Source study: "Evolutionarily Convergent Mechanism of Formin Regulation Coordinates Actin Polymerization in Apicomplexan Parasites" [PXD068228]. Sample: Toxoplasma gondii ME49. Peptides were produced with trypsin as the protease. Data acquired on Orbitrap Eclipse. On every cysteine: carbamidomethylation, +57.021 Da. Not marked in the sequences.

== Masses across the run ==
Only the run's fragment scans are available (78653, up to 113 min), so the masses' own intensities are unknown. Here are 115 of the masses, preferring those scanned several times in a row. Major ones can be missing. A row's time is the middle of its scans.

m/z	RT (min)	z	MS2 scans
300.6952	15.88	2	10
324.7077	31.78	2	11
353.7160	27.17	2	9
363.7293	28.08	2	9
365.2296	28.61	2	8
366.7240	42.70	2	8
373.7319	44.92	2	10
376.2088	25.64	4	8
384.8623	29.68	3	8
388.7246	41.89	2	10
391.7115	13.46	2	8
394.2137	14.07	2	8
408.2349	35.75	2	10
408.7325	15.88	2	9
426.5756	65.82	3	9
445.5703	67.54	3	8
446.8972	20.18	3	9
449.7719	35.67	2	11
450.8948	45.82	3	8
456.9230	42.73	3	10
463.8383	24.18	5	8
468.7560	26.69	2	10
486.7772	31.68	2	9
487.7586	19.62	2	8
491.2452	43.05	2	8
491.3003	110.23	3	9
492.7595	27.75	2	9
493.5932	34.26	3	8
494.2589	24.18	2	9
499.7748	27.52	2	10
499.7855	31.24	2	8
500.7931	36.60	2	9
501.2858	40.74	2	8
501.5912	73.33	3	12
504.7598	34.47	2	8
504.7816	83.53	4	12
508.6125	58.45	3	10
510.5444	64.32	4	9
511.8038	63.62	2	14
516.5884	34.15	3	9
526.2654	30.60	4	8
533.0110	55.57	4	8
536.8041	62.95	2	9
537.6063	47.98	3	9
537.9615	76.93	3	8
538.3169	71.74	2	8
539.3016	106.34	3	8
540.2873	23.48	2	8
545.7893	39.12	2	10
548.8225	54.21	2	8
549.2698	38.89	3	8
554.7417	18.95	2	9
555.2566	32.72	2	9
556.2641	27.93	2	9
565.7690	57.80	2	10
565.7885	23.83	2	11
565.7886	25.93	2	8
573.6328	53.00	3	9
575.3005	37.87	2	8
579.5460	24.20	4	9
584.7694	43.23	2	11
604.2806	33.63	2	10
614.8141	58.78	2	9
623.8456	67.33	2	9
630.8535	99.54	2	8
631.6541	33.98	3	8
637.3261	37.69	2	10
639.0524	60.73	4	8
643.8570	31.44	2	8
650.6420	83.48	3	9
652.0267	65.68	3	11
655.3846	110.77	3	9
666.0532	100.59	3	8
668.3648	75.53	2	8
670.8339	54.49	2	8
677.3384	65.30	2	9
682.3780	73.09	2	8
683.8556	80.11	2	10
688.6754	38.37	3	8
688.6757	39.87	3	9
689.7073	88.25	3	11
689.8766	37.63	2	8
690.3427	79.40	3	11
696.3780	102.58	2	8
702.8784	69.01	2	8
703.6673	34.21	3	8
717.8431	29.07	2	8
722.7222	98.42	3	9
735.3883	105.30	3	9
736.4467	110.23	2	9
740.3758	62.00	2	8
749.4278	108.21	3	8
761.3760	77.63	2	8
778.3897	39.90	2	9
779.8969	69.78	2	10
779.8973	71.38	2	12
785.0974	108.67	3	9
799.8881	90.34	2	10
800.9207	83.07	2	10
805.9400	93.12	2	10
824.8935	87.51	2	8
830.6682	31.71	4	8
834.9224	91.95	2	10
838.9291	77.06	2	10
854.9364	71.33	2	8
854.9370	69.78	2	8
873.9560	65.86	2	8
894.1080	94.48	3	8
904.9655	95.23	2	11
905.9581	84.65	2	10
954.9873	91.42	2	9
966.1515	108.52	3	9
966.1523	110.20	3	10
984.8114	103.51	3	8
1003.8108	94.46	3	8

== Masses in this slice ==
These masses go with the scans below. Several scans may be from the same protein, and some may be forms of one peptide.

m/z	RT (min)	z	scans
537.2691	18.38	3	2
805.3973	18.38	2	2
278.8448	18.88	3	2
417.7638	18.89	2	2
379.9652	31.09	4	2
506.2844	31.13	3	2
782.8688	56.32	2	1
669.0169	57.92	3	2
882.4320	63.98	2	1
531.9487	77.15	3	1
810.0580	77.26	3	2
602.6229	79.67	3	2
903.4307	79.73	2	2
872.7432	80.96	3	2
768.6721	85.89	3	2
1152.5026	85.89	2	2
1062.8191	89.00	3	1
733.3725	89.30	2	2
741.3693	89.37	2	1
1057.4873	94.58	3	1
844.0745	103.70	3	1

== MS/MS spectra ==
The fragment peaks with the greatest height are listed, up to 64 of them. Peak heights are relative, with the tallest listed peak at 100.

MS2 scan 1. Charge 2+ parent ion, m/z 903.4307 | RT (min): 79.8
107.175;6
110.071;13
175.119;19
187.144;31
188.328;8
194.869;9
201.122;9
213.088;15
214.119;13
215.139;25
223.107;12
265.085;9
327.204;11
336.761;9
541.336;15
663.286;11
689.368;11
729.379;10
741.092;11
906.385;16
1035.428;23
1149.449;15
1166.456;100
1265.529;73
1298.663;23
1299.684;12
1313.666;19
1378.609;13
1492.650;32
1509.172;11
Marked peaks:
1166.46 → y9
1265.53 → y10
1492.65 → y12
187.14 → a2
215.14 → b2
1035.43 → y8
175.12 → y1
541.34 → b5
214.12 → internal-VN
1378.61 → y11
327.20 → internal-LVN
663.29 → y5
Candidates, best first:
1. TLVNLVMENEENNMR (confident)
Protein: Anonymous antigen-1, putative (TGME49_312630, S8ERI9)

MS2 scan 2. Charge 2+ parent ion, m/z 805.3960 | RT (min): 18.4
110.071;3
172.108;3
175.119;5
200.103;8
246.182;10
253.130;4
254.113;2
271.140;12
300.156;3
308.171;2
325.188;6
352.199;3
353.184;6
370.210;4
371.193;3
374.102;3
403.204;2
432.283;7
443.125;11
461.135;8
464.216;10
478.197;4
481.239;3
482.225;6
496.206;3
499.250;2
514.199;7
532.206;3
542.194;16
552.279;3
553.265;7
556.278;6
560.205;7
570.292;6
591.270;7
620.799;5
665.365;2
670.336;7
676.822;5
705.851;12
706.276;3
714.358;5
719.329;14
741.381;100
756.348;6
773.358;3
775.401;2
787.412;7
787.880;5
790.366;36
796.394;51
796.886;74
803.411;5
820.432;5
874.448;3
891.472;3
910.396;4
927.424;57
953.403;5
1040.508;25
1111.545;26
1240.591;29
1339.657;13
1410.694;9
Marked peaks:
796.89 → p-NH3^2
927.42 → y7
796.39 → p-H2O^2
790.37 → y6
1240.59 → y10
1111.55 → y9
1040.51 → y8
719.33 → y5
1339.66 → y11
271.14 → b3
705.85 → y12^2
464.22 → y7^2
1410.69 → y12
200.10 → b2
553.27 → b6-NH3
591.27 → y4
670.34 → y11^2
353.18 → b4-NH3
556.28 → y9^2
570.29 → b6
482.23 → b5-NH3
620.80 → y10^2
175.12 → y1
803.41 → b8-NH3
820.43 → b8
253.13 → b3-H2O
370.21 → b4
910.40 → y7-NH3
172.11 → a2
891.47 → b9
352.20 → b4-H2O
110.07 → imm(H)
371.19 → internal-AAVE
300.16 → internal-AVE
552.28 → b6-H2O
874.45 → b9-NH3
481.24 → b5-H2O
499.25 → b5
665.37 → b7-H2O
254.11 → b3-NH3
Candidates, best first:
1. QAAVEALHAQCQQR (confident)
Protein: Anonymous antigen-1, putative (TGME49_312630, S8ERI9)

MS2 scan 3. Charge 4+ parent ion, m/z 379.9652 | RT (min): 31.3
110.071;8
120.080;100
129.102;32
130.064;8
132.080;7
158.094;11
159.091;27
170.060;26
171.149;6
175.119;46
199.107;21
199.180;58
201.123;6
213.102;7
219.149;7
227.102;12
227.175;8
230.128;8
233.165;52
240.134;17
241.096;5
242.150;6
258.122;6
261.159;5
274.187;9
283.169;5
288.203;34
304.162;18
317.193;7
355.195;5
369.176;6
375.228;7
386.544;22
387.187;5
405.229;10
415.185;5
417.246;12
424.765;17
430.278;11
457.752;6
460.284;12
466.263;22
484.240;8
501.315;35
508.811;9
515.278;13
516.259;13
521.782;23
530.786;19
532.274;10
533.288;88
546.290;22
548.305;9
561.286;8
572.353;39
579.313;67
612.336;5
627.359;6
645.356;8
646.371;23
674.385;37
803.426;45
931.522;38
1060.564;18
Marked peaks:
120.08 → imm(F)
579.31 → y9^2
233.17 → internal-FL-CO
175.12 → y1
803.43 → y6
931.52 → y7
674.39 → y5
288.20 → y2
521.78 → y8-H2O^2
466.26 → y7^2
386.54 → y9^3
546.29 → y4
199.11 → internal-PE-CO
530.79 → y8^2
1060.56 → y8
227.10 → internal-PE
417.25 → y3
158.09 → y1-NH3
484.24 → internal-PEKE
219.15 → a2
457.75 → y7-NH3^2
369.18 → internal-EKE-H2O
612.34 → internal-PEKEK
261.16 → internal-FL
387.19 → internal-EKE
355.20 → y11^4
Candidates, best first:
1. VFLPEKEKEEIR (confident)
Protein: Anonymous antigen-1, putative (TGME49_312630, S8ERI9)

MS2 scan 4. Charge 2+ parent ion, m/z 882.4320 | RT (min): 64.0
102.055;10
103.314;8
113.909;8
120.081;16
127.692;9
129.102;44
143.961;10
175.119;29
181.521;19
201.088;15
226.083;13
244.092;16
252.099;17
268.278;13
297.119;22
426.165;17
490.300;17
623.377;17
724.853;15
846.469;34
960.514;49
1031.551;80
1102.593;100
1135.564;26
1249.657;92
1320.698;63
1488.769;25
Marked peaks:
1102.59 → y11
1249.66 → y12
1031.55 → y10
1320.70 → y13
960.51 → y9
846.47 → y8
175.12 → y1
297.12 → b3-H2O
490.30 → y4
426.17 → b4-H2O
120.08 → imm(F)
244.09 → b2
201.09 → internal-AE
226.08 → b2-H2O
102.06 → a1
Candidates, best first:
1. ENAEAFAANGGIETTIR (confident)
Protein: Anonymous antigen-1, putative (TGME49_312630, S8ERI9)

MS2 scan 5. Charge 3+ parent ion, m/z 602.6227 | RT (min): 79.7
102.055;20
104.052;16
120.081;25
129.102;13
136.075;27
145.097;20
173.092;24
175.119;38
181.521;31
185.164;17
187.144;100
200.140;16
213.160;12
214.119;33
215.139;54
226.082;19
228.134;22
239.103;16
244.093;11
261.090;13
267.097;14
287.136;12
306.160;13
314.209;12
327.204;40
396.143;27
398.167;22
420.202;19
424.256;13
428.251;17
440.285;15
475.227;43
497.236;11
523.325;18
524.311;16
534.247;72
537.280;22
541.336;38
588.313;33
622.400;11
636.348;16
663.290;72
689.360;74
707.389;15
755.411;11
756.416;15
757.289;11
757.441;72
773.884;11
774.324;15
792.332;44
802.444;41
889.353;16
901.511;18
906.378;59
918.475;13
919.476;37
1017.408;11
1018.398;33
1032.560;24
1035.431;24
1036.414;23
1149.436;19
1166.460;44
Same neutral mass as scan 1, at another charge and at about the same time. Shared peaks include that scan's b2, b5, y1, y5 and y9.
Marked peaks:
187.14 → a2
534.25 → y4
663.29 → y5
906.38 → y7
215.14 → b2
792.33 → y6
1166.46 → y9
327.20 → internal-LVN
175.12 → y1
541.34 → b5
214.12 → internal-VN
1018.40 → y8-NH3
228.13 → internal-NL
102.06 → imm(E)
1149.44 → y9-NH3
226.08 → internal-EN-H2O
420.20 → y3
523.33 → b5-H2O
428.25 → b4
185.16 → internal-LV-CO
104.05 → imm(M)
524.31 → b5-NH3
889.35 → y7-NH3
200.14 → internal-NL-CO
440.29 → internal-LVNL
774.32 → y6-H2O
306.16 → y2
261.09 → internal-ME
213.16 → internal-LV
314.21 → b3
244.09 → internal-EN
1017.41 → y8-H2O
Candidates, best first:
1. TLVNLVMENEENNMR (confident)
Protein: Anonymous antigen-1, putative (TGME49_312630, S8ERI9)
Another precursor seems to contribute: HAVASAVAATGLPALVMAR (3+, m/z 602.67): b6 537.28, b7 636.35, b8 707.39, y7 757.44

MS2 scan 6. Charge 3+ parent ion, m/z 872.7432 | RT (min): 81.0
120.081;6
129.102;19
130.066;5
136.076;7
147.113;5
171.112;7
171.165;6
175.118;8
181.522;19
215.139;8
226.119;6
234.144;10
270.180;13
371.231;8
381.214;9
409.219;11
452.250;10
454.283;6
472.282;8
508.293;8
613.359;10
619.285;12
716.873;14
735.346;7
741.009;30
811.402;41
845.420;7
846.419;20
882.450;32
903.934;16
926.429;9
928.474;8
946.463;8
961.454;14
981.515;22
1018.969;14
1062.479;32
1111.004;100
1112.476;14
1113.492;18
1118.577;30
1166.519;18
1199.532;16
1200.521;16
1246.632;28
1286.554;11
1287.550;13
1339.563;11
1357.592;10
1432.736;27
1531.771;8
Marked peaks:
811.40 → y7
129.10 → y1-H2O
1199.53 → y11
1112.48 → y10
1287.55 → y12 iso1
1339.56 → y13-H2O
1286.55 → y12
452.25 → y4
234.14 → y2
1357.59 → y13
926.43 → y8
381.21 → y3
371.23 → internal-LKE
946.46 → b9
928.47 → b9-H2O
845.42 → b8
120.08 → imm(F)
147.11 → y1
Candidates, best first:
1. ALKETCAATLEAASSGEDPFDAFSK (confident)
Protein: Anonymous antigen-1, putative (TGME49_312630, S8ERI9)

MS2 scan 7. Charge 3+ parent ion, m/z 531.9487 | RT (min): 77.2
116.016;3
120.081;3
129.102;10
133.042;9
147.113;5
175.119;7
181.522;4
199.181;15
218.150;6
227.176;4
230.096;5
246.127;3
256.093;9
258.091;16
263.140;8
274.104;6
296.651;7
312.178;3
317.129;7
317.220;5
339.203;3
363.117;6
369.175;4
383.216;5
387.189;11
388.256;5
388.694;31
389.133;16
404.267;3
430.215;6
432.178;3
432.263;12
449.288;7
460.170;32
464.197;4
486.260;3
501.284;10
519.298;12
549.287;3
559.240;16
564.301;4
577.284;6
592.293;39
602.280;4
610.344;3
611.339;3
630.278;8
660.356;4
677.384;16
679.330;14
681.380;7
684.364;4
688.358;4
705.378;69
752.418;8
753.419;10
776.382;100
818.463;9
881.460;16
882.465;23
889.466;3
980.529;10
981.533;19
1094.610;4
Marked peaks:
776.38 → y7
705.38 → b6
592.29 → b5
460.17 → internal-PCMA
388.69 → y7^2
258.09 → internal-PC
389.13 → internal-PCM
677.38 → a6
559.24 → internal-PCMAV
199.18 → internal-LL-CO
679.33 → y6
519.30 → y5
432.26 → b4
129.10 → y1-H2O
133.04 → imm(C(cam))
818.46 → b7
630.28 → internal-PCMAVA
296.65 → b5^2
317.13 → internal-GVC
218.15 → y2
430.22 → internal-GVCL
363.12 → internal-CMA
147.11 → y1
317.22 → y3
388.26 → y4
230.10 → internal-PC-CO
564.30 → a5
688.36 → b6-NH3
464.20 → internal-FGVC
227.18 → internal-LL
120.08 → imm(F)
889.47 → y8
404.27 → a4
Candidates, best first:
1. KFGVCLLPCMAVAK (confident)
Protein: Anonymous antigen-1, putative (TGME49_312630, S8ERI9)

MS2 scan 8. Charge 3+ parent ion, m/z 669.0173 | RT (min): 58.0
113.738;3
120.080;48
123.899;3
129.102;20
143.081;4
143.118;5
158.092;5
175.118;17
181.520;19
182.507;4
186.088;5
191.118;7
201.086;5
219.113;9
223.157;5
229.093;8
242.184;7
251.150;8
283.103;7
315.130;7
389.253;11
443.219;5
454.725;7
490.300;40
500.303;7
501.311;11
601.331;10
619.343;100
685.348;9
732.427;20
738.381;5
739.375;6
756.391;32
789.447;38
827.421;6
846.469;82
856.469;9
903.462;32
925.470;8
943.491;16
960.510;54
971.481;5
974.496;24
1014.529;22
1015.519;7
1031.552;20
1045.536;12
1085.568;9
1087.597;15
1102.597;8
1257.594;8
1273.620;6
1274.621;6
Compared with scan 4, this peptide measures about 241.18 Da heavier. The peaks in common include scan 4's y1, y4, y8, y9, y10 and y11.
Marked peaks:
619.34 → y5
846.47 → y8
960.51 → y9
120.08 → imm(F)
490.30 → y4
789.45 → y7
756.39 → b7
903.46 → b8
974.50 → b9
1014.53 → y10-NH3
1031.55 → y10
732.43 → y6
175.12 → y1
943.49 → y9-NH3
1045.54 → b10
389.25 → y3
601.33 → y5-H2O
219.11 → internal-AF
1085.57 → y11-NH3
685.35 → b6
229.09 → internal-NGG
1102.60 → y11
315.13 → internal-ENA
242.18 → b2
191.12 → internal-AF-CO
1274.62 → b13 iso1
1273.62 → b13
738.38 → b7-H2O
186.09 → internal-NA
158.09 → y1-NH3
201.09 → internal-AE
143.08 → internal-AA
Candidates, best first:
1. LKENAEAFAANGGIETTIR (confident)
Protein: Anonymous antigen-1, putative (TGME49_312630, S8ERI9)

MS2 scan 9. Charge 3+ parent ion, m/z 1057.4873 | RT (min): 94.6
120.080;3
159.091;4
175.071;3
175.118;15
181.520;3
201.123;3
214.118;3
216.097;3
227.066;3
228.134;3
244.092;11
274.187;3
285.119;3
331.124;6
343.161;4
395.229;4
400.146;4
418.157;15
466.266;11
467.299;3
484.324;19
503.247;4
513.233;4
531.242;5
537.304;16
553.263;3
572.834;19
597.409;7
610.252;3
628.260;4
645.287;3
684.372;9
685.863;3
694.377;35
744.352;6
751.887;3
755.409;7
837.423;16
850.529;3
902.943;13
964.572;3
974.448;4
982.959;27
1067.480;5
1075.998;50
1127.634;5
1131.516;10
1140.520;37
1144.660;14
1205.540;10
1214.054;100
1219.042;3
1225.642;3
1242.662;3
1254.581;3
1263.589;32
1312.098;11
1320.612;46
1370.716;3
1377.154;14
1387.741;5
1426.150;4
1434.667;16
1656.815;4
Marked peaks:
1214.05 → y19^2
1076.00 → y17^2
1320.61 → y21^2
1140.52 → y18^2
694.38 → y11^2
1263.59 → y20^2
982.96 → y16^2
572.83 → y9^2
484.32 → y4
837.42 → y14^2
1434.67 → y23^2
175.12 → y1
418.16 → b4
1377.15 → y22^2
1144.66 → y9
902.94 → y15^2
1312.10 → y21-NH3^2
244.09 → internal-QD
1205.54 → y19-NH3^2
1131.52 → y18-H2O^2
597.41 → y5
331.12 → internal-SQD
744.35 → b7
1127.63 → y9-NH3
1067.48 → y17-NH3^2
1387.74 → y11
531.24 → b5
1656.82 → y14-NH3
159.09 → imm(W)
400.15 → b4-H2O
503.25 → a5
343.16 → internal-DLN
974.45 → y16-NH3^2
513.23 → b5-H2O
1426.15 → y23-NH3^2
628.26 → b6-NH3
645.29 → b6
751.89 → y12^2
120.08 → imm(F)
216.10 → internal-SQ
467.30 → y4-NH3
285.12 → b3-H2O
964.57 → y8-NH3
850.53 → y7-NH3
1370.72 → y11-NH3
214.12 → internal-NV
1254.58 → y20-H2O^2
1242.66 → y10-NH3
685.86 → y11-NH3^2
228.13 → internal-LN
175.07 → b2
274.19 → y2
Candidates, best first:
1. SSQDLNVFEWCMGNDQDYNNRIPIVR (confident)
Protein: Anonymous antigen-1, putative (TGME49_312630, S8ERI9)

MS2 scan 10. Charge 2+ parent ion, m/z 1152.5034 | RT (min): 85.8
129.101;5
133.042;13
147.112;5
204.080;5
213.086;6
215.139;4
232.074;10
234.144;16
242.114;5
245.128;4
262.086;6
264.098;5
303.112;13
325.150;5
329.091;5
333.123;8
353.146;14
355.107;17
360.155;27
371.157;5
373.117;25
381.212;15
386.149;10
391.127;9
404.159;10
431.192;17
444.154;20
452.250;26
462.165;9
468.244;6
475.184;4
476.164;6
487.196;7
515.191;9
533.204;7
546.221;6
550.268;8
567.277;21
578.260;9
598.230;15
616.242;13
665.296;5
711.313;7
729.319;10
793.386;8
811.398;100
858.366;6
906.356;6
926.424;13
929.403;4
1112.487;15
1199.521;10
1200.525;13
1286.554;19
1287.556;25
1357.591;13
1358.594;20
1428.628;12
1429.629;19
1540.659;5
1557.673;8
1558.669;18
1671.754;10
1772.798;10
Against scan 6, this peptide measures about 312.22 Da lighter. Shared peaks include scan 6's y3, y4, y7, y8, y10, y11, y12 and y13. Moved by the same mass: scan 6's b8 to 533.20 (b5 here).
Marked peaks:
811.40 → y7
360.16 → internal-DPF
452.25 → y4
373.12 → b3-H2O
1287.56 → y12 iso1
567.28 → y5
1358.59 → y13 iso1
444.15 → b4-H2O
1429.63 → y14 iso1
1286.55 → y12
431.19 → internal-PFDA
234.14 → y2
381.21 → y3
1112.49 → y10
616.24 → b6-H2O
133.04 → imm(C(cam))
303.11 → internal-CAA
1200.53 → y11 iso1
926.42 → y8
1357.59 → y13
1428.63 → y14
729.32 → b7-H2O
1199.52 → y11
404.16 → internal-TCAA
232.07 → internal-CA
515.19 → b5-H2O
391.13 → b3
578.26 → internal-PFDAF
462.17 → b4
333.12 → internal-TCA
1557.67 → y15
793.39 → y7-H2O
533.20 → b5
262.09 → internal-TC
213.09 → b2-H2O
858.37 → b8-H2O
665.30 → internal-PFDAFS
204.08 → internal-CA-CO
147.11 → y1
129.10 → y1-H2O
245.13 → internal-PF
475.18 → internal-DPFD
215.14 → internal-TL
929.40 → b9-H2O
Candidates, best first:
1. ETCAATLEAASSGEDPFDAFSK (confident)
Protein: Anonymous antigen-1, putative (TGME49_312630, S8ERI9)

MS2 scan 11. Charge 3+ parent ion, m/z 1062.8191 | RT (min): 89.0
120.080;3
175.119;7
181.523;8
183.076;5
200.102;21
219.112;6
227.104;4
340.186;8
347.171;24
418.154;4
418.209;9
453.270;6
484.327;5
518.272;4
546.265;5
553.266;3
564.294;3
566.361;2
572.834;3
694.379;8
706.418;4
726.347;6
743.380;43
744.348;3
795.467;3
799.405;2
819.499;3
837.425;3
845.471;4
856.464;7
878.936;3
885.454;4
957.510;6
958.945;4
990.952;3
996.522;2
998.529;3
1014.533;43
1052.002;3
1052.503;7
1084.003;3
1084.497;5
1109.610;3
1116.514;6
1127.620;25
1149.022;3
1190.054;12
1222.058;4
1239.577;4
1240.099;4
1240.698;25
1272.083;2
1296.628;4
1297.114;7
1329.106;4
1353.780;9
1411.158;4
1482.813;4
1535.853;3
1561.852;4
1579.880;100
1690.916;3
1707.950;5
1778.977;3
Against scan 9, the neutral mass is about 16.00 Da heavier. Recurring here: that scan's b4, b7, y1, y4, y9^2, y11^2 and y14^2. Moved by the same mass, divided by the ion's charge: that scan's y16^2 to 990.95, y17^2 to 1084.00, y19^2 to 1222.06.
Marked peaks:
743.38 → y12-NH3^2
1127.62 → y9-NH3
1190.05 → y19-CH4SO^2
694.38 → y11^2
1052.50 → y17-CH4SO^2 iso1
175.12 → y1
726.35 → b7-H2O
484.33 → y4
1084.50 → y17^2 iso1
1222.06 → y19^2
418.15 → b4
744.35 → b7
1052.00 → y17-CH4SO^2
120.08 → imm(F)
572.83 → y9^2
990.95 → y16^2
837.43 → y14^2
1084.00 → y17^2
Candidates, best first:
1. SSQDLNVFEWCM(ox)GNDQDYNNRIPIVR (fairly confident)
Protein: Anonymous antigen-1, putative (TGME49_312630, S8ERI9)

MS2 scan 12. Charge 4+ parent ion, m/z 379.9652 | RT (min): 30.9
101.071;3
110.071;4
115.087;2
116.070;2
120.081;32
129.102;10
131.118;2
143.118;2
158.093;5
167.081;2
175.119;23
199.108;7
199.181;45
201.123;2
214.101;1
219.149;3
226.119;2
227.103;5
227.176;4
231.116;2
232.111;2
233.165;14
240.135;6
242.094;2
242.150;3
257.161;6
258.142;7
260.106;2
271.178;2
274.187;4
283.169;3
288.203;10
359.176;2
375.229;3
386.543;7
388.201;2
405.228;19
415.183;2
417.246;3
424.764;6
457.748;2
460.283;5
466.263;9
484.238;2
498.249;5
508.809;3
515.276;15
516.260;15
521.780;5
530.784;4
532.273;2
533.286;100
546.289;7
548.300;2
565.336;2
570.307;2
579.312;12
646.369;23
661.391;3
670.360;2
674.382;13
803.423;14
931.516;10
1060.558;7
Same precursor as scan 3 and at about the same time. Shared peaks include that scan's y5, y6, y7, y7^2, y8, y8^2, y9^2 and y9^3.
Marked peaks:
120.08 → imm(F)
175.12 → y1
803.42 → y6
674.38 → y5
579.31 → y9^2
931.52 → y7
288.20 → y2
466.26 → y7^2
546.29 → y4
1060.56 → y8
386.54 → y9^3
521.78 → y8-H2O^2
158.09 → y1-NH3
530.78 → y8^2
417.25 → y3
219.15 → a2
484.24 → internal-PEKE
271.18 → y2-NH3
570.31 → y9-H2O^2
457.75 → y7-NH3^2
Candidates, best first:
1. VFLPEKEKEEIR (confident)
Protein: Anonymous antigen-1, putative (TGME49_312630, S8ERI9)

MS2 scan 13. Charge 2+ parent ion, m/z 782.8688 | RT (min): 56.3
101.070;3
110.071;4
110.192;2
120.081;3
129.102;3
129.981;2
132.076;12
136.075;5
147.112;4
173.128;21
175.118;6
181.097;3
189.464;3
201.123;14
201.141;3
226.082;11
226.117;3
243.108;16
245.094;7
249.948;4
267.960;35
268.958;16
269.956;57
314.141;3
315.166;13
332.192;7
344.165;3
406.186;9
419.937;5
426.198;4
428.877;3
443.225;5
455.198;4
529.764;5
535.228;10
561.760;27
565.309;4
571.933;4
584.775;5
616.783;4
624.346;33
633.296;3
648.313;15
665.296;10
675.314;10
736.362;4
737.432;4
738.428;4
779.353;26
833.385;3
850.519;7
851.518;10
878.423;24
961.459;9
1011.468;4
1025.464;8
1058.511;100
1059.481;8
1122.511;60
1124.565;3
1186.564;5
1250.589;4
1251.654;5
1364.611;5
Marked peaks:
1058.51 → y9-CH4SO
1122.51 → y9
561.76 → y9^2
779.35 → y6
878.42 → y7
173.13 → a2
648.31 → y5
201.12 → b2
315.17 → b3
535.23 → y4
961.46 → y8-CH4SO
406.19 → y3
1025.46 → y8
175.12 → y1
443.23 → b4
1364.61 → y11
1186.56 → y10-CH4SO
616.78 → y10-H2O^2
426.20 → b4-NH3
344.17 → internal-PM(ox)V
101.07 → imm(Q)
Candidates, best first:
1. SINQPM(ox)VMLEACR (confident)
Protein: Anonymous antigen-1, putative (TGME49_312630, S8ERI9)

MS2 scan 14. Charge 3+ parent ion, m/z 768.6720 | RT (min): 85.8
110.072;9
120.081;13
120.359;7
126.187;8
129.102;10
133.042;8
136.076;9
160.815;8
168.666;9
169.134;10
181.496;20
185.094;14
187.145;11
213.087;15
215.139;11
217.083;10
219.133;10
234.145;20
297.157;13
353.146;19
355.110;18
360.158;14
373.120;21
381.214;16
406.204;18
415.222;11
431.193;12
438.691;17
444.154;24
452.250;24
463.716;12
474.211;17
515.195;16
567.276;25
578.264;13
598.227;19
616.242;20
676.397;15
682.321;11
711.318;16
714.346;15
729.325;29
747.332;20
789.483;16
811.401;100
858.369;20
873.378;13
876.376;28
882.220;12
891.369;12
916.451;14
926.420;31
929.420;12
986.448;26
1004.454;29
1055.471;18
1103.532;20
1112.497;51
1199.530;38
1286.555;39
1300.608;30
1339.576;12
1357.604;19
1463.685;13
The same neutral mass as scan 10, in a different charge state and at about the same time. Recurring here: scan 10's y4, y5, y7, y8, y10, y11, y12 and y13.
Marked peaks:
811.40 → y7
1112.50 → y10
1286.56 → y12
1199.53 → y11
926.42 → y8
729.33 → b7-H2O
876.38 → b8
567.28 → y5
452.25 → y4
444.15 → b4-H2O
373.12 → b3-H2O
747.33 → b7
616.24 → b6-H2O
858.37 → b8-H2O
234.15 → y2
1357.60 → y13
406.20 → y7^2
1055.47 → y9
381.21 → y3
515.20 → b5-H2O
213.09 → b2-H2O
714.35 → y6
360.16 → internal-DPF
578.26 → internal-PFDAF
120.08 → imm(F)
1339.58 → y13-H2O
431.19 → internal-PFDA
463.72 → y8^2
415.22 → internal-ATLE
215.14 → internal-TL
187.15 → internal-TL-CO
129.10 → y1-H2O
133.04 → imm(C(cam))
Candidates, best first:
1. ETCAATLEAASSGEDPFDAFSK (confident)
Protein: Anonymous antigen-1, putative (TGME49_312630, S8ERI9)

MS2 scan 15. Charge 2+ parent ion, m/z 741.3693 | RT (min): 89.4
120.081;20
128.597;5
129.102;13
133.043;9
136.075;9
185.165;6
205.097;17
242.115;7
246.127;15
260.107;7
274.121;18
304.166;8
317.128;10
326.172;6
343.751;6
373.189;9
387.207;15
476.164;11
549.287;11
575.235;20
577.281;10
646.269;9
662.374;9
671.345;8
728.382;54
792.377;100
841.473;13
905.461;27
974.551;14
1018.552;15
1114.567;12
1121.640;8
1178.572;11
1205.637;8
Marked peaks:
792.38 → y7
728.38 → y7-CH4SO
905.46 → y8
120.08 → imm(F)
575.24 → internal-PCM(ox)AV
274.12 → internal-CL
205.10 → b2
387.21 → internal-CLL
1018.55 → y9
246.13 → internal-CL-CO
129.10 → y1-H2O
549.29 → a5
476.16 → internal-PCM(ox)A
1178.57 → y10
577.28 → b5
317.13 → internal-GVC
133.04 → imm(C(cam))
373.19 → internal-VCL
646.27 → internal-PCM(ox)AVA
304.17 → b3
260.11 → internal-VC
Candidates, best first:
1. FGVCLLPCM(ox)AVAK (fairly confident)
Protein: Anonymous antigen-1, putative (TGME49_312630, S8ERI9)

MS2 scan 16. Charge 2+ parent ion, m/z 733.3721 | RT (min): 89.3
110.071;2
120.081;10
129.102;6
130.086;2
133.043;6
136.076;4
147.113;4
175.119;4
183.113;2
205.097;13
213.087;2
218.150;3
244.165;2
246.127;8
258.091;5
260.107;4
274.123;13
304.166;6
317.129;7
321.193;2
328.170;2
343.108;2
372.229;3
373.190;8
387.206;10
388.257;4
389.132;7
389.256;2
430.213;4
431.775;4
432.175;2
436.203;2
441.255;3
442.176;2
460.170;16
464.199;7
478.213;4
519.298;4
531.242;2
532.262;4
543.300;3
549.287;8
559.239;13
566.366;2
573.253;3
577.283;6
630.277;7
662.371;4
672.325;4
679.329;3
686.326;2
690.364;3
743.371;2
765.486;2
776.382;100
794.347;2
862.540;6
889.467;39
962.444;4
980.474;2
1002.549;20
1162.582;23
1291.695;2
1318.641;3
Compared with scan 15, this peptide measures about 15.99 Da lighter. The peaks in common include scan 15's b2, b3 and b5. Moved by the same mass: scan 15's y7 to 776.38, y8 to 889.47, y9 to 1002.55, y10 to 1162.58.
Marked peaks:
776.38 → y7
889.47 → y8
1162.58 → y10
1002.55 → y9
460.17 → internal-PCMA
559.24 → internal-PCMAV
205.10 → b2
274.12 → internal-CL
120.08 → imm(F)
387.21 → internal-CLL
246.13 → internal-CL-CO
373.19 → internal-VCL
549.29 → a5
317.13 → internal-GVC
464.20 → b4
630.28 → internal-PCMAVA
389.13 → internal-PCM
133.04 → imm(C(cam))
577.28 → b5
304.17 → b3
129.10 → y1-H2O
258.09 → internal-PC
430.21 → internal-GVCL
260.11 → internal-VC
662.37 → a6
147.11 → y1
388.26 → y4
519.30 → y5
679.33 → y6
218.15 → y2
690.36 → b6
130.09 → y1-NH3
436.20 → a4
Candidates, best first:
1. FGVCLLPCMAVAK (confident)
Protein: Anonymous antigen-1, putative (TGME49_312630, S8ERI9)

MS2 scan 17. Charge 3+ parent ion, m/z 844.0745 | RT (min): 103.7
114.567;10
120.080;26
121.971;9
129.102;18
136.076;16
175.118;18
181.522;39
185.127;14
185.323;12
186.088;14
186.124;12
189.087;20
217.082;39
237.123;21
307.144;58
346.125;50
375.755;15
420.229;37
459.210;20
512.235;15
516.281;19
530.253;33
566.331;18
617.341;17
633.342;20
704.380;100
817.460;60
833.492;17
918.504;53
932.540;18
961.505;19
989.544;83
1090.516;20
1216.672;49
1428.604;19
Marked peaks:
704.38 → y6
989.54 → y9
817.46 → y7
307.14 → y2
918.50 → y8
346.13 → b3
1216.67 → y12
217.08 → b2
420.23 → y3
530.25 → b5
120.08 → imm(F)
633.34 → y5
459.21 → b4
189.09 → a2
129.10 → y1-H2O
136.08 → imm(Y)
512.24 → b5-H2O
186.09 → internal-NA
185.13 → internal-LA
Candidates, best first:
1. SEELAFEYCNAGGIATIANVICK (confident)
Protein: Anonymous antigen-1, putative (TGME49_312630, S8ERI9)

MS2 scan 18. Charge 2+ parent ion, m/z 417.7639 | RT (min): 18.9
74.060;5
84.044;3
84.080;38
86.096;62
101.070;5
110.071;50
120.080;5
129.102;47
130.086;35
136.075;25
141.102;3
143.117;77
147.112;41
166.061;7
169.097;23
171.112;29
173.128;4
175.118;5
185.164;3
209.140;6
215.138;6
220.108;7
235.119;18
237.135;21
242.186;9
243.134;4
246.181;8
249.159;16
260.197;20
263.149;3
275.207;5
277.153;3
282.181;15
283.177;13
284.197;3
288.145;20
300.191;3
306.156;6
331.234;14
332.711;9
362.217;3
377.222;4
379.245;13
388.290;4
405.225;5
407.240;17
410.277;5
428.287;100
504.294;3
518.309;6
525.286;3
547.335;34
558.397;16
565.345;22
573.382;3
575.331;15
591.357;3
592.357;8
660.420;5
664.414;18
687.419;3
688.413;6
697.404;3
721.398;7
Marked peaks:
428.29 → y4
143.12 → a2
86.10 → imm(L/I)
110.07 → imm(H)
129.10 → y1-H2O
147.11 → y1
84.08 → imm(K-NH3)
130.09 → y1-NH3
547.34 → a6
171.11 → b2
169.10 → internal-PA
565.35 → y5
237.14 → internal-VH
260.20 → y2
664.41 → y6
235.12 → internal-HP
407.24 → b4
575.33 → b6
282.18 → internal-PAL
331.23 → y3
379.25 → a4
283.18 → y5^2
332.71 → y6^2
242.19 → a3
209.14 → internal-VH-CO
306.16 → internal-HPA
688.41 → b7
660.42 → a7
410.28 → y4-H2O
405.23 → internal-VHPA
141.10 → internal-PA-CO
504.29 → b5
Candidates, best first:
1. GLVHPALK (confident)
Protein: Anonymous antigen-1, putative (TGME49_312630, S8ERI9)

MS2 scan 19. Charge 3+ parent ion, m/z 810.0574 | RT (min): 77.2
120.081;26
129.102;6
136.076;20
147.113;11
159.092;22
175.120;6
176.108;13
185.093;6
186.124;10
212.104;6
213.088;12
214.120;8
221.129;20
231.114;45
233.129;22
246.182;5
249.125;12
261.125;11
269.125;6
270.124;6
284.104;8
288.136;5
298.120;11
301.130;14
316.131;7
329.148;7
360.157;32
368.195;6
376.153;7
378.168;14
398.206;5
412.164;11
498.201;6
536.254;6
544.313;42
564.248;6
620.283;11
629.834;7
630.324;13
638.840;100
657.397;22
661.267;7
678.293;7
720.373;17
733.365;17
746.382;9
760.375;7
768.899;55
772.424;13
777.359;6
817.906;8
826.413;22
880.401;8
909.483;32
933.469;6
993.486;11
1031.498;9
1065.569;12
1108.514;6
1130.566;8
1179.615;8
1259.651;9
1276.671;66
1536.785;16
Marked peaks:
638.84 → y12^2
1276.67 → y12
768.90 → y14^2
231.11 → b2-H2O
544.31 → y5
909.48 → y8
360.16 → b3-H2O
120.08 → imm(F)
159.09 → imm(W)
233.13 → internal-PY-CO
657.40 → y6
826.41 → y15^2
136.08 → imm(Y)
221.13 → a2
720.37 → y13^2
1536.79 → y14
301.13 → internal-WN
378.17 → b3
630.32 → y12-NH3^2
772.42 → y7
249.13 → b2
213.09 → internal-DP
1065.57 → y10
147.11 → y1
298.12 → internal-EW-H2O
620.28 → internal-PNGVHD
261.13 → internal-PY
186.12 → internal-NV-CO
1259.65 → y12-NH3
817.91 → y15-NH3^2
214.12 → internal-NV
1179.62 → y11
329.15 → internal-NVD
316.13 → internal-EW
376.15 → internal-DPY
661.27 → b5-NH3
678.29 → b5
629.83 → y12-H2O^2
536.25 → a4
368.20 → internal-PNGV
185.09 → internal-PS
212.10 → internal-PN
269.13 → internal-PNG
129.10 → y1-H2O
777.36 → b6
564.25 → b4
246.18 → y2
398.21 → internal-PSNV
288.14 → internal-EW-CO
Candidates, best first:
1. FTEWNVDPYPNGVHDLPSNVK (confident)
Protein: Anonymous antigen-1, putative (TGME49_312630, S8ERI9)

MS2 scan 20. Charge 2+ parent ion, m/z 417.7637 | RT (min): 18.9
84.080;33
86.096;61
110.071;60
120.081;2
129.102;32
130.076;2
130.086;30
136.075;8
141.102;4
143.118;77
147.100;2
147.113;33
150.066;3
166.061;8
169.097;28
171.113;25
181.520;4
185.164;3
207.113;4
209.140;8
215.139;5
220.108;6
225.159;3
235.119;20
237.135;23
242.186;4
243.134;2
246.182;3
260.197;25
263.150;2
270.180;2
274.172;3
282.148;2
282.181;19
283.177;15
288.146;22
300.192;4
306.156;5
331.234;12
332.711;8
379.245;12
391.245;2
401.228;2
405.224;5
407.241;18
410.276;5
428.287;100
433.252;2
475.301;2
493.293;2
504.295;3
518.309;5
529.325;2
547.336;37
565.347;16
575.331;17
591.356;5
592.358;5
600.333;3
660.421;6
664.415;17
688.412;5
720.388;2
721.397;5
Same precursor as scan 18 and at about the same time. Recurring here: that scan's y1, y2, y3, y4, y5, y5^2, y6 and y6^2.
Marked peaks:
428.29 → y4
143.12 → a2
86.10 → imm(L/I)
110.07 → imm(H)
547.34 → a6
147.11 → y1
84.08 → imm(K-NH3)
129.10 → y1-H2O
130.09 → y1-NH3
169.10 → internal-PA
260.20 → y2
171.11 → b2
237.14 → internal-VH
235.12 → internal-HP
282.18 → internal-PAL
407.24 → b4
664.42 → y6
575.33 → b6
565.35 → y5
283.18 → y5^2
379.25 → a4
331.23 → y3
209.14 → internal-VH-CO
332.71 → y6^2
660.42 → a7
306.16 → internal-HPA
688.41 → b7
410.28 → y4-H2O
405.22 → internal-VHPA
141.10 → internal-PA-CO
242.19 → a3
504.30 → b5
270.18 → b3
Candidates, best first:
1. GLVHPALK (confident)
Protein: Anonymous antigen-1, putative (TGME49_312630, S8ERI9)

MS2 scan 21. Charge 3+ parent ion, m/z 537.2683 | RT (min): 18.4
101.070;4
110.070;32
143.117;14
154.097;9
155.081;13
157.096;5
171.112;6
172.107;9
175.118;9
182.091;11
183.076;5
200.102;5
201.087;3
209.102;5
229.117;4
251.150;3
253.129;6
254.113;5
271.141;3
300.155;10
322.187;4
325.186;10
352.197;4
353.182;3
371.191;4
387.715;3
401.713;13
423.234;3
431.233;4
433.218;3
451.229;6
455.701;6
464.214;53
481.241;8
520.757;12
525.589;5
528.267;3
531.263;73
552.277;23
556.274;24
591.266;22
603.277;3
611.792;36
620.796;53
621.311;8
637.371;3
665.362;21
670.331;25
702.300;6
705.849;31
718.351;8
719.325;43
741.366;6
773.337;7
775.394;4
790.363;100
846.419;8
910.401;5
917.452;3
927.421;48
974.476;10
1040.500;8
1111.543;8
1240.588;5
Same neutral mass as scan 2, at another charge and at about the same time. Recurring here: scan 2's y7^2, y8, y9, y9^2, y10, y10^2, y11^2 and y12^2.
Marked peaks:
790.36 → y6
531.26 → p-H2O^3
464.21 → y7^2
620.80 → y10^2
927.42 → y7
719.33 → y5
611.79 → y10-H2O^2
110.07 → imm(H)
705.85 → y12^2
670.33 → y11^2
556.27 → y9^2
552.28 → b6-H2O
591.27 → y4
665.36 → b7-H2O
143.12 → internal-AV-CO
401.71 → b8-H2O^2
520.76 → y8^2
182.09 → b2-H2O
300.16 → internal-AVE
172.11 → a2
175.12 → y1
481.24 → b5-H2O
1111.54 → y9
1040.50 → y8
773.34 → y6-NH3
455.70 → y7-NH3^2
702.30 → y5-NH3
171.11 → internal-AV
741.37 → y13^2
253.13 → b3-H2O
451.23 → internal-EALH
209.10 → internal-HA
183.08 → b2-NH3
254.11 → b3-NH3
1240.59 → y10
910.40 → y7-NH3
200.10 → b2
322.19 → internal-ALH
352.20 → b4-H2O
229.12 → internal-VE
371.19 → internal-AAVE
101.07 → a1
431.23 → y3
201.09 → internal-EA
353.18 → b4-NH3
271.14 → b3
251.15 → internal-LH
Candidates, best first:
1. QAAVEALHAQCQQR (confident)
Protein: Anonymous antigen-1, putative (TGME49_312630, S8ERI9)

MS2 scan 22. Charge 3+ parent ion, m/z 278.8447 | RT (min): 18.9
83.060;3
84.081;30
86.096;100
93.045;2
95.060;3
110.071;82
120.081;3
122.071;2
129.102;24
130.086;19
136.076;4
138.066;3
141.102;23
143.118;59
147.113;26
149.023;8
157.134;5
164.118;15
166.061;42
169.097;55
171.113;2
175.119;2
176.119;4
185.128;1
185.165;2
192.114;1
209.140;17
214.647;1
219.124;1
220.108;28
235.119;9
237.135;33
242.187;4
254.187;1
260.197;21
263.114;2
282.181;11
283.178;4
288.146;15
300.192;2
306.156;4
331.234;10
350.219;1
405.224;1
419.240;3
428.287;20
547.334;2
Same neutral mass as scan 20, in a different charge state and at about the same time. Shared peaks include that scan's b2, y1, y2, y3, y4 and y5^2.
Marked peaks:
86.10 → imm(L/I)
110.07 → imm(H)
143.12 → a2
169.10 → internal-PA
237.14 → internal-VH
84.08 → imm(K-NH3)
147.11 → y1
129.10 → y1-H2O
141.10 → internal-PA-CO
260.20 → y2
428.29 → y4
130.09 → y1-NH3
209.14 → internal-VH-CO
282.18 → internal-PAL
331.23 → y3
235.12 → internal-HP
157.13 → internal-AL-CO
283.18 → y5^2
242.19 → a3
306.16 → internal-HPA
419.24 → internal-HPAL
171.11 → b2
350.22 → internal-LVH
214.65 → y4^2
185.13 → internal-AL
405.22 → internal-VHPA
Candidates, best first:
1. GLVHPALK (confident)
Protein: Anonymous antigen-1, putative (TGME49_312630, S8ERI9)

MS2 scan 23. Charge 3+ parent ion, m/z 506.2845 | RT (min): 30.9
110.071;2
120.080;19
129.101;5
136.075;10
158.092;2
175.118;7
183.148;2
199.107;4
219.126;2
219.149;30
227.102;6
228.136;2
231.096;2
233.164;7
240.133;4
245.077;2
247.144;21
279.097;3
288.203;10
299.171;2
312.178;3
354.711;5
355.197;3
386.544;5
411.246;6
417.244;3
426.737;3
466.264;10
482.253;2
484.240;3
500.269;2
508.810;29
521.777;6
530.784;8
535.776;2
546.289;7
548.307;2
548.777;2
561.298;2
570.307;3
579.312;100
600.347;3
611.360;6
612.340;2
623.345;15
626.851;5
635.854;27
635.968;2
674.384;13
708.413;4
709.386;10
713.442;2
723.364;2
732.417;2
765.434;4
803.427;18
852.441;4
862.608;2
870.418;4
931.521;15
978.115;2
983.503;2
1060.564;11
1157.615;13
The same neutral mass as scan 3, at another charge and at about the same time. Shared peaks include that scan's y5, y6, y7, y7^2, y8, y8^2, y9^2 and y9^3.
Marked peaks:
579.31 → y9^2
219.15 → a2
635.85 → y10^2
247.14 → b2
120.08 → imm(F)
803.43 → y6
931.52 → y7
1157.62 → y9
674.38 → y5
1060.56 → y8
288.20 → y2
466.26 → y7^2
709.39 → y11^2
530.78 → y8^2
175.12 → y1
546.29 → y4
521.78 → y8-H2O^2
227.10 → internal-PE
626.85 → y10-H2O^2
386.54 → y9^3
199.11 → internal-PE-CO
417.24 → y3
484.24 → internal-PEKE
355.20 → internal-PEK
570.31 → y9-H2O^2
500.27 → internal-KEEI
158.09 → y1-NH3
Candidates, best first:
1. VFLPEKEKEEIR (confident)
Protein: Anonymous antigen-1, putative (TGME49_312630, S8ERI9)
Another precursor seems to contribute: EEYDESGPSIVHR (3+, m/z 506.57): y2 312.18, y3 411.25, y5 611.36, y6 708.41, y7 765.43

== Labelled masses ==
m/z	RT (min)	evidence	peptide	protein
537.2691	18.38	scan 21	QAAVEALHAQCQQR	Anonymous antigen-1, putative (S8ERI9)
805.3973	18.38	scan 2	QAAVEALHAQCQQR	Anonymous antigen-1, putative (S8ERI9)
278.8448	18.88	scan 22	GLVHPALK	Anonymous antigen-1, putative (S8ERI9)
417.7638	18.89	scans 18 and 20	GLVHPALK	Anonymous antigen-1, putative (S8ERI9)
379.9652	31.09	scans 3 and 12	VFLPEKEKEEIR	Anonymous antigen-1, putative (S8ERI9)
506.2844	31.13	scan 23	VFLPEKEKEEIR	Anonymous antigen-1, putative (S8ERI9)
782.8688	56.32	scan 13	SINQPM(ox)VMLEACR	Anonymous antigen-1, putative (S8ERI9)
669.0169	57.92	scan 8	LKENAEAFAANGGIETTIR	Anonymous antigen-1, putative (S8ERI9)
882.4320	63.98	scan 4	ENAEAFAANGGIETTIR	Anonymous antigen-1, putative (S8ERI9)
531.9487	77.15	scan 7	KFGVCLLPCMAVAK	Anonymous antigen-1, putative (S8ERI9)
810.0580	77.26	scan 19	FTEWNVDPYPNGVHDLPSNVK	Anonymous antigen-1, putative (S8ERI9)
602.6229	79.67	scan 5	TLVNLVMENEENNMR	Anonymous antigen-1, putative (S8ERI9)
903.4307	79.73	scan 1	TLVNLVMENEENNMR	Anonymous antigen-1, putative (S8ERI9)
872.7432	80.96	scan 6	ALKETCAATLEAASSGEDPFDAFSK	Anonymous antigen-1, putative (S8ERI9)
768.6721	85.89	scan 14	ETCAATLEAASSGEDPFDAFSK	Anonymous antigen-1, putative (S8ERI9)
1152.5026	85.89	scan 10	ETCAATLEAASSGEDPFDAFSK	Anonymous antigen-1, putative (S8ERI9)
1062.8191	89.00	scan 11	SSQDLNVFEWCM(ox)GNDQDYNNRIPIVR	Anonymous antigen-1, putative (S8ERI9)
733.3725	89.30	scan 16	FGVCLLPCMAVAK	Anonymous antigen-1, putative (S8ERI9)
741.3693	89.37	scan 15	FGVCLLPCM(ox)AVAK	Anonymous antigen-1, putative (S8ERI9)
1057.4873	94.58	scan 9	SSQDLNVFEWCMGNDQDYNNRIPIVR	Anonymous antigen-1, putative (S8ERI9)
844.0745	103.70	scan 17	SEELAFEYCNAGGIATIANVICK	Anonymous antigen-1, putative (S8ERI9)

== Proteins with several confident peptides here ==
- Scans 1, 2, 3, 4, 5, 6, 7, 8, 9, 10, 11, 12, 13, 14, 15, 16, 17, 18, 19, 20, 21, 22 and 23: 14 peptides of Anonymous antigen-1, putative (TGME49_312630, S8ERI9). These scans cover residues 2093-2121, 2143-2161, 2232-2267, 2284-2297, 2462-2486, 2495-2515, 2526-2537, 2540-2565 and 2572-2579 of its 2639 residues.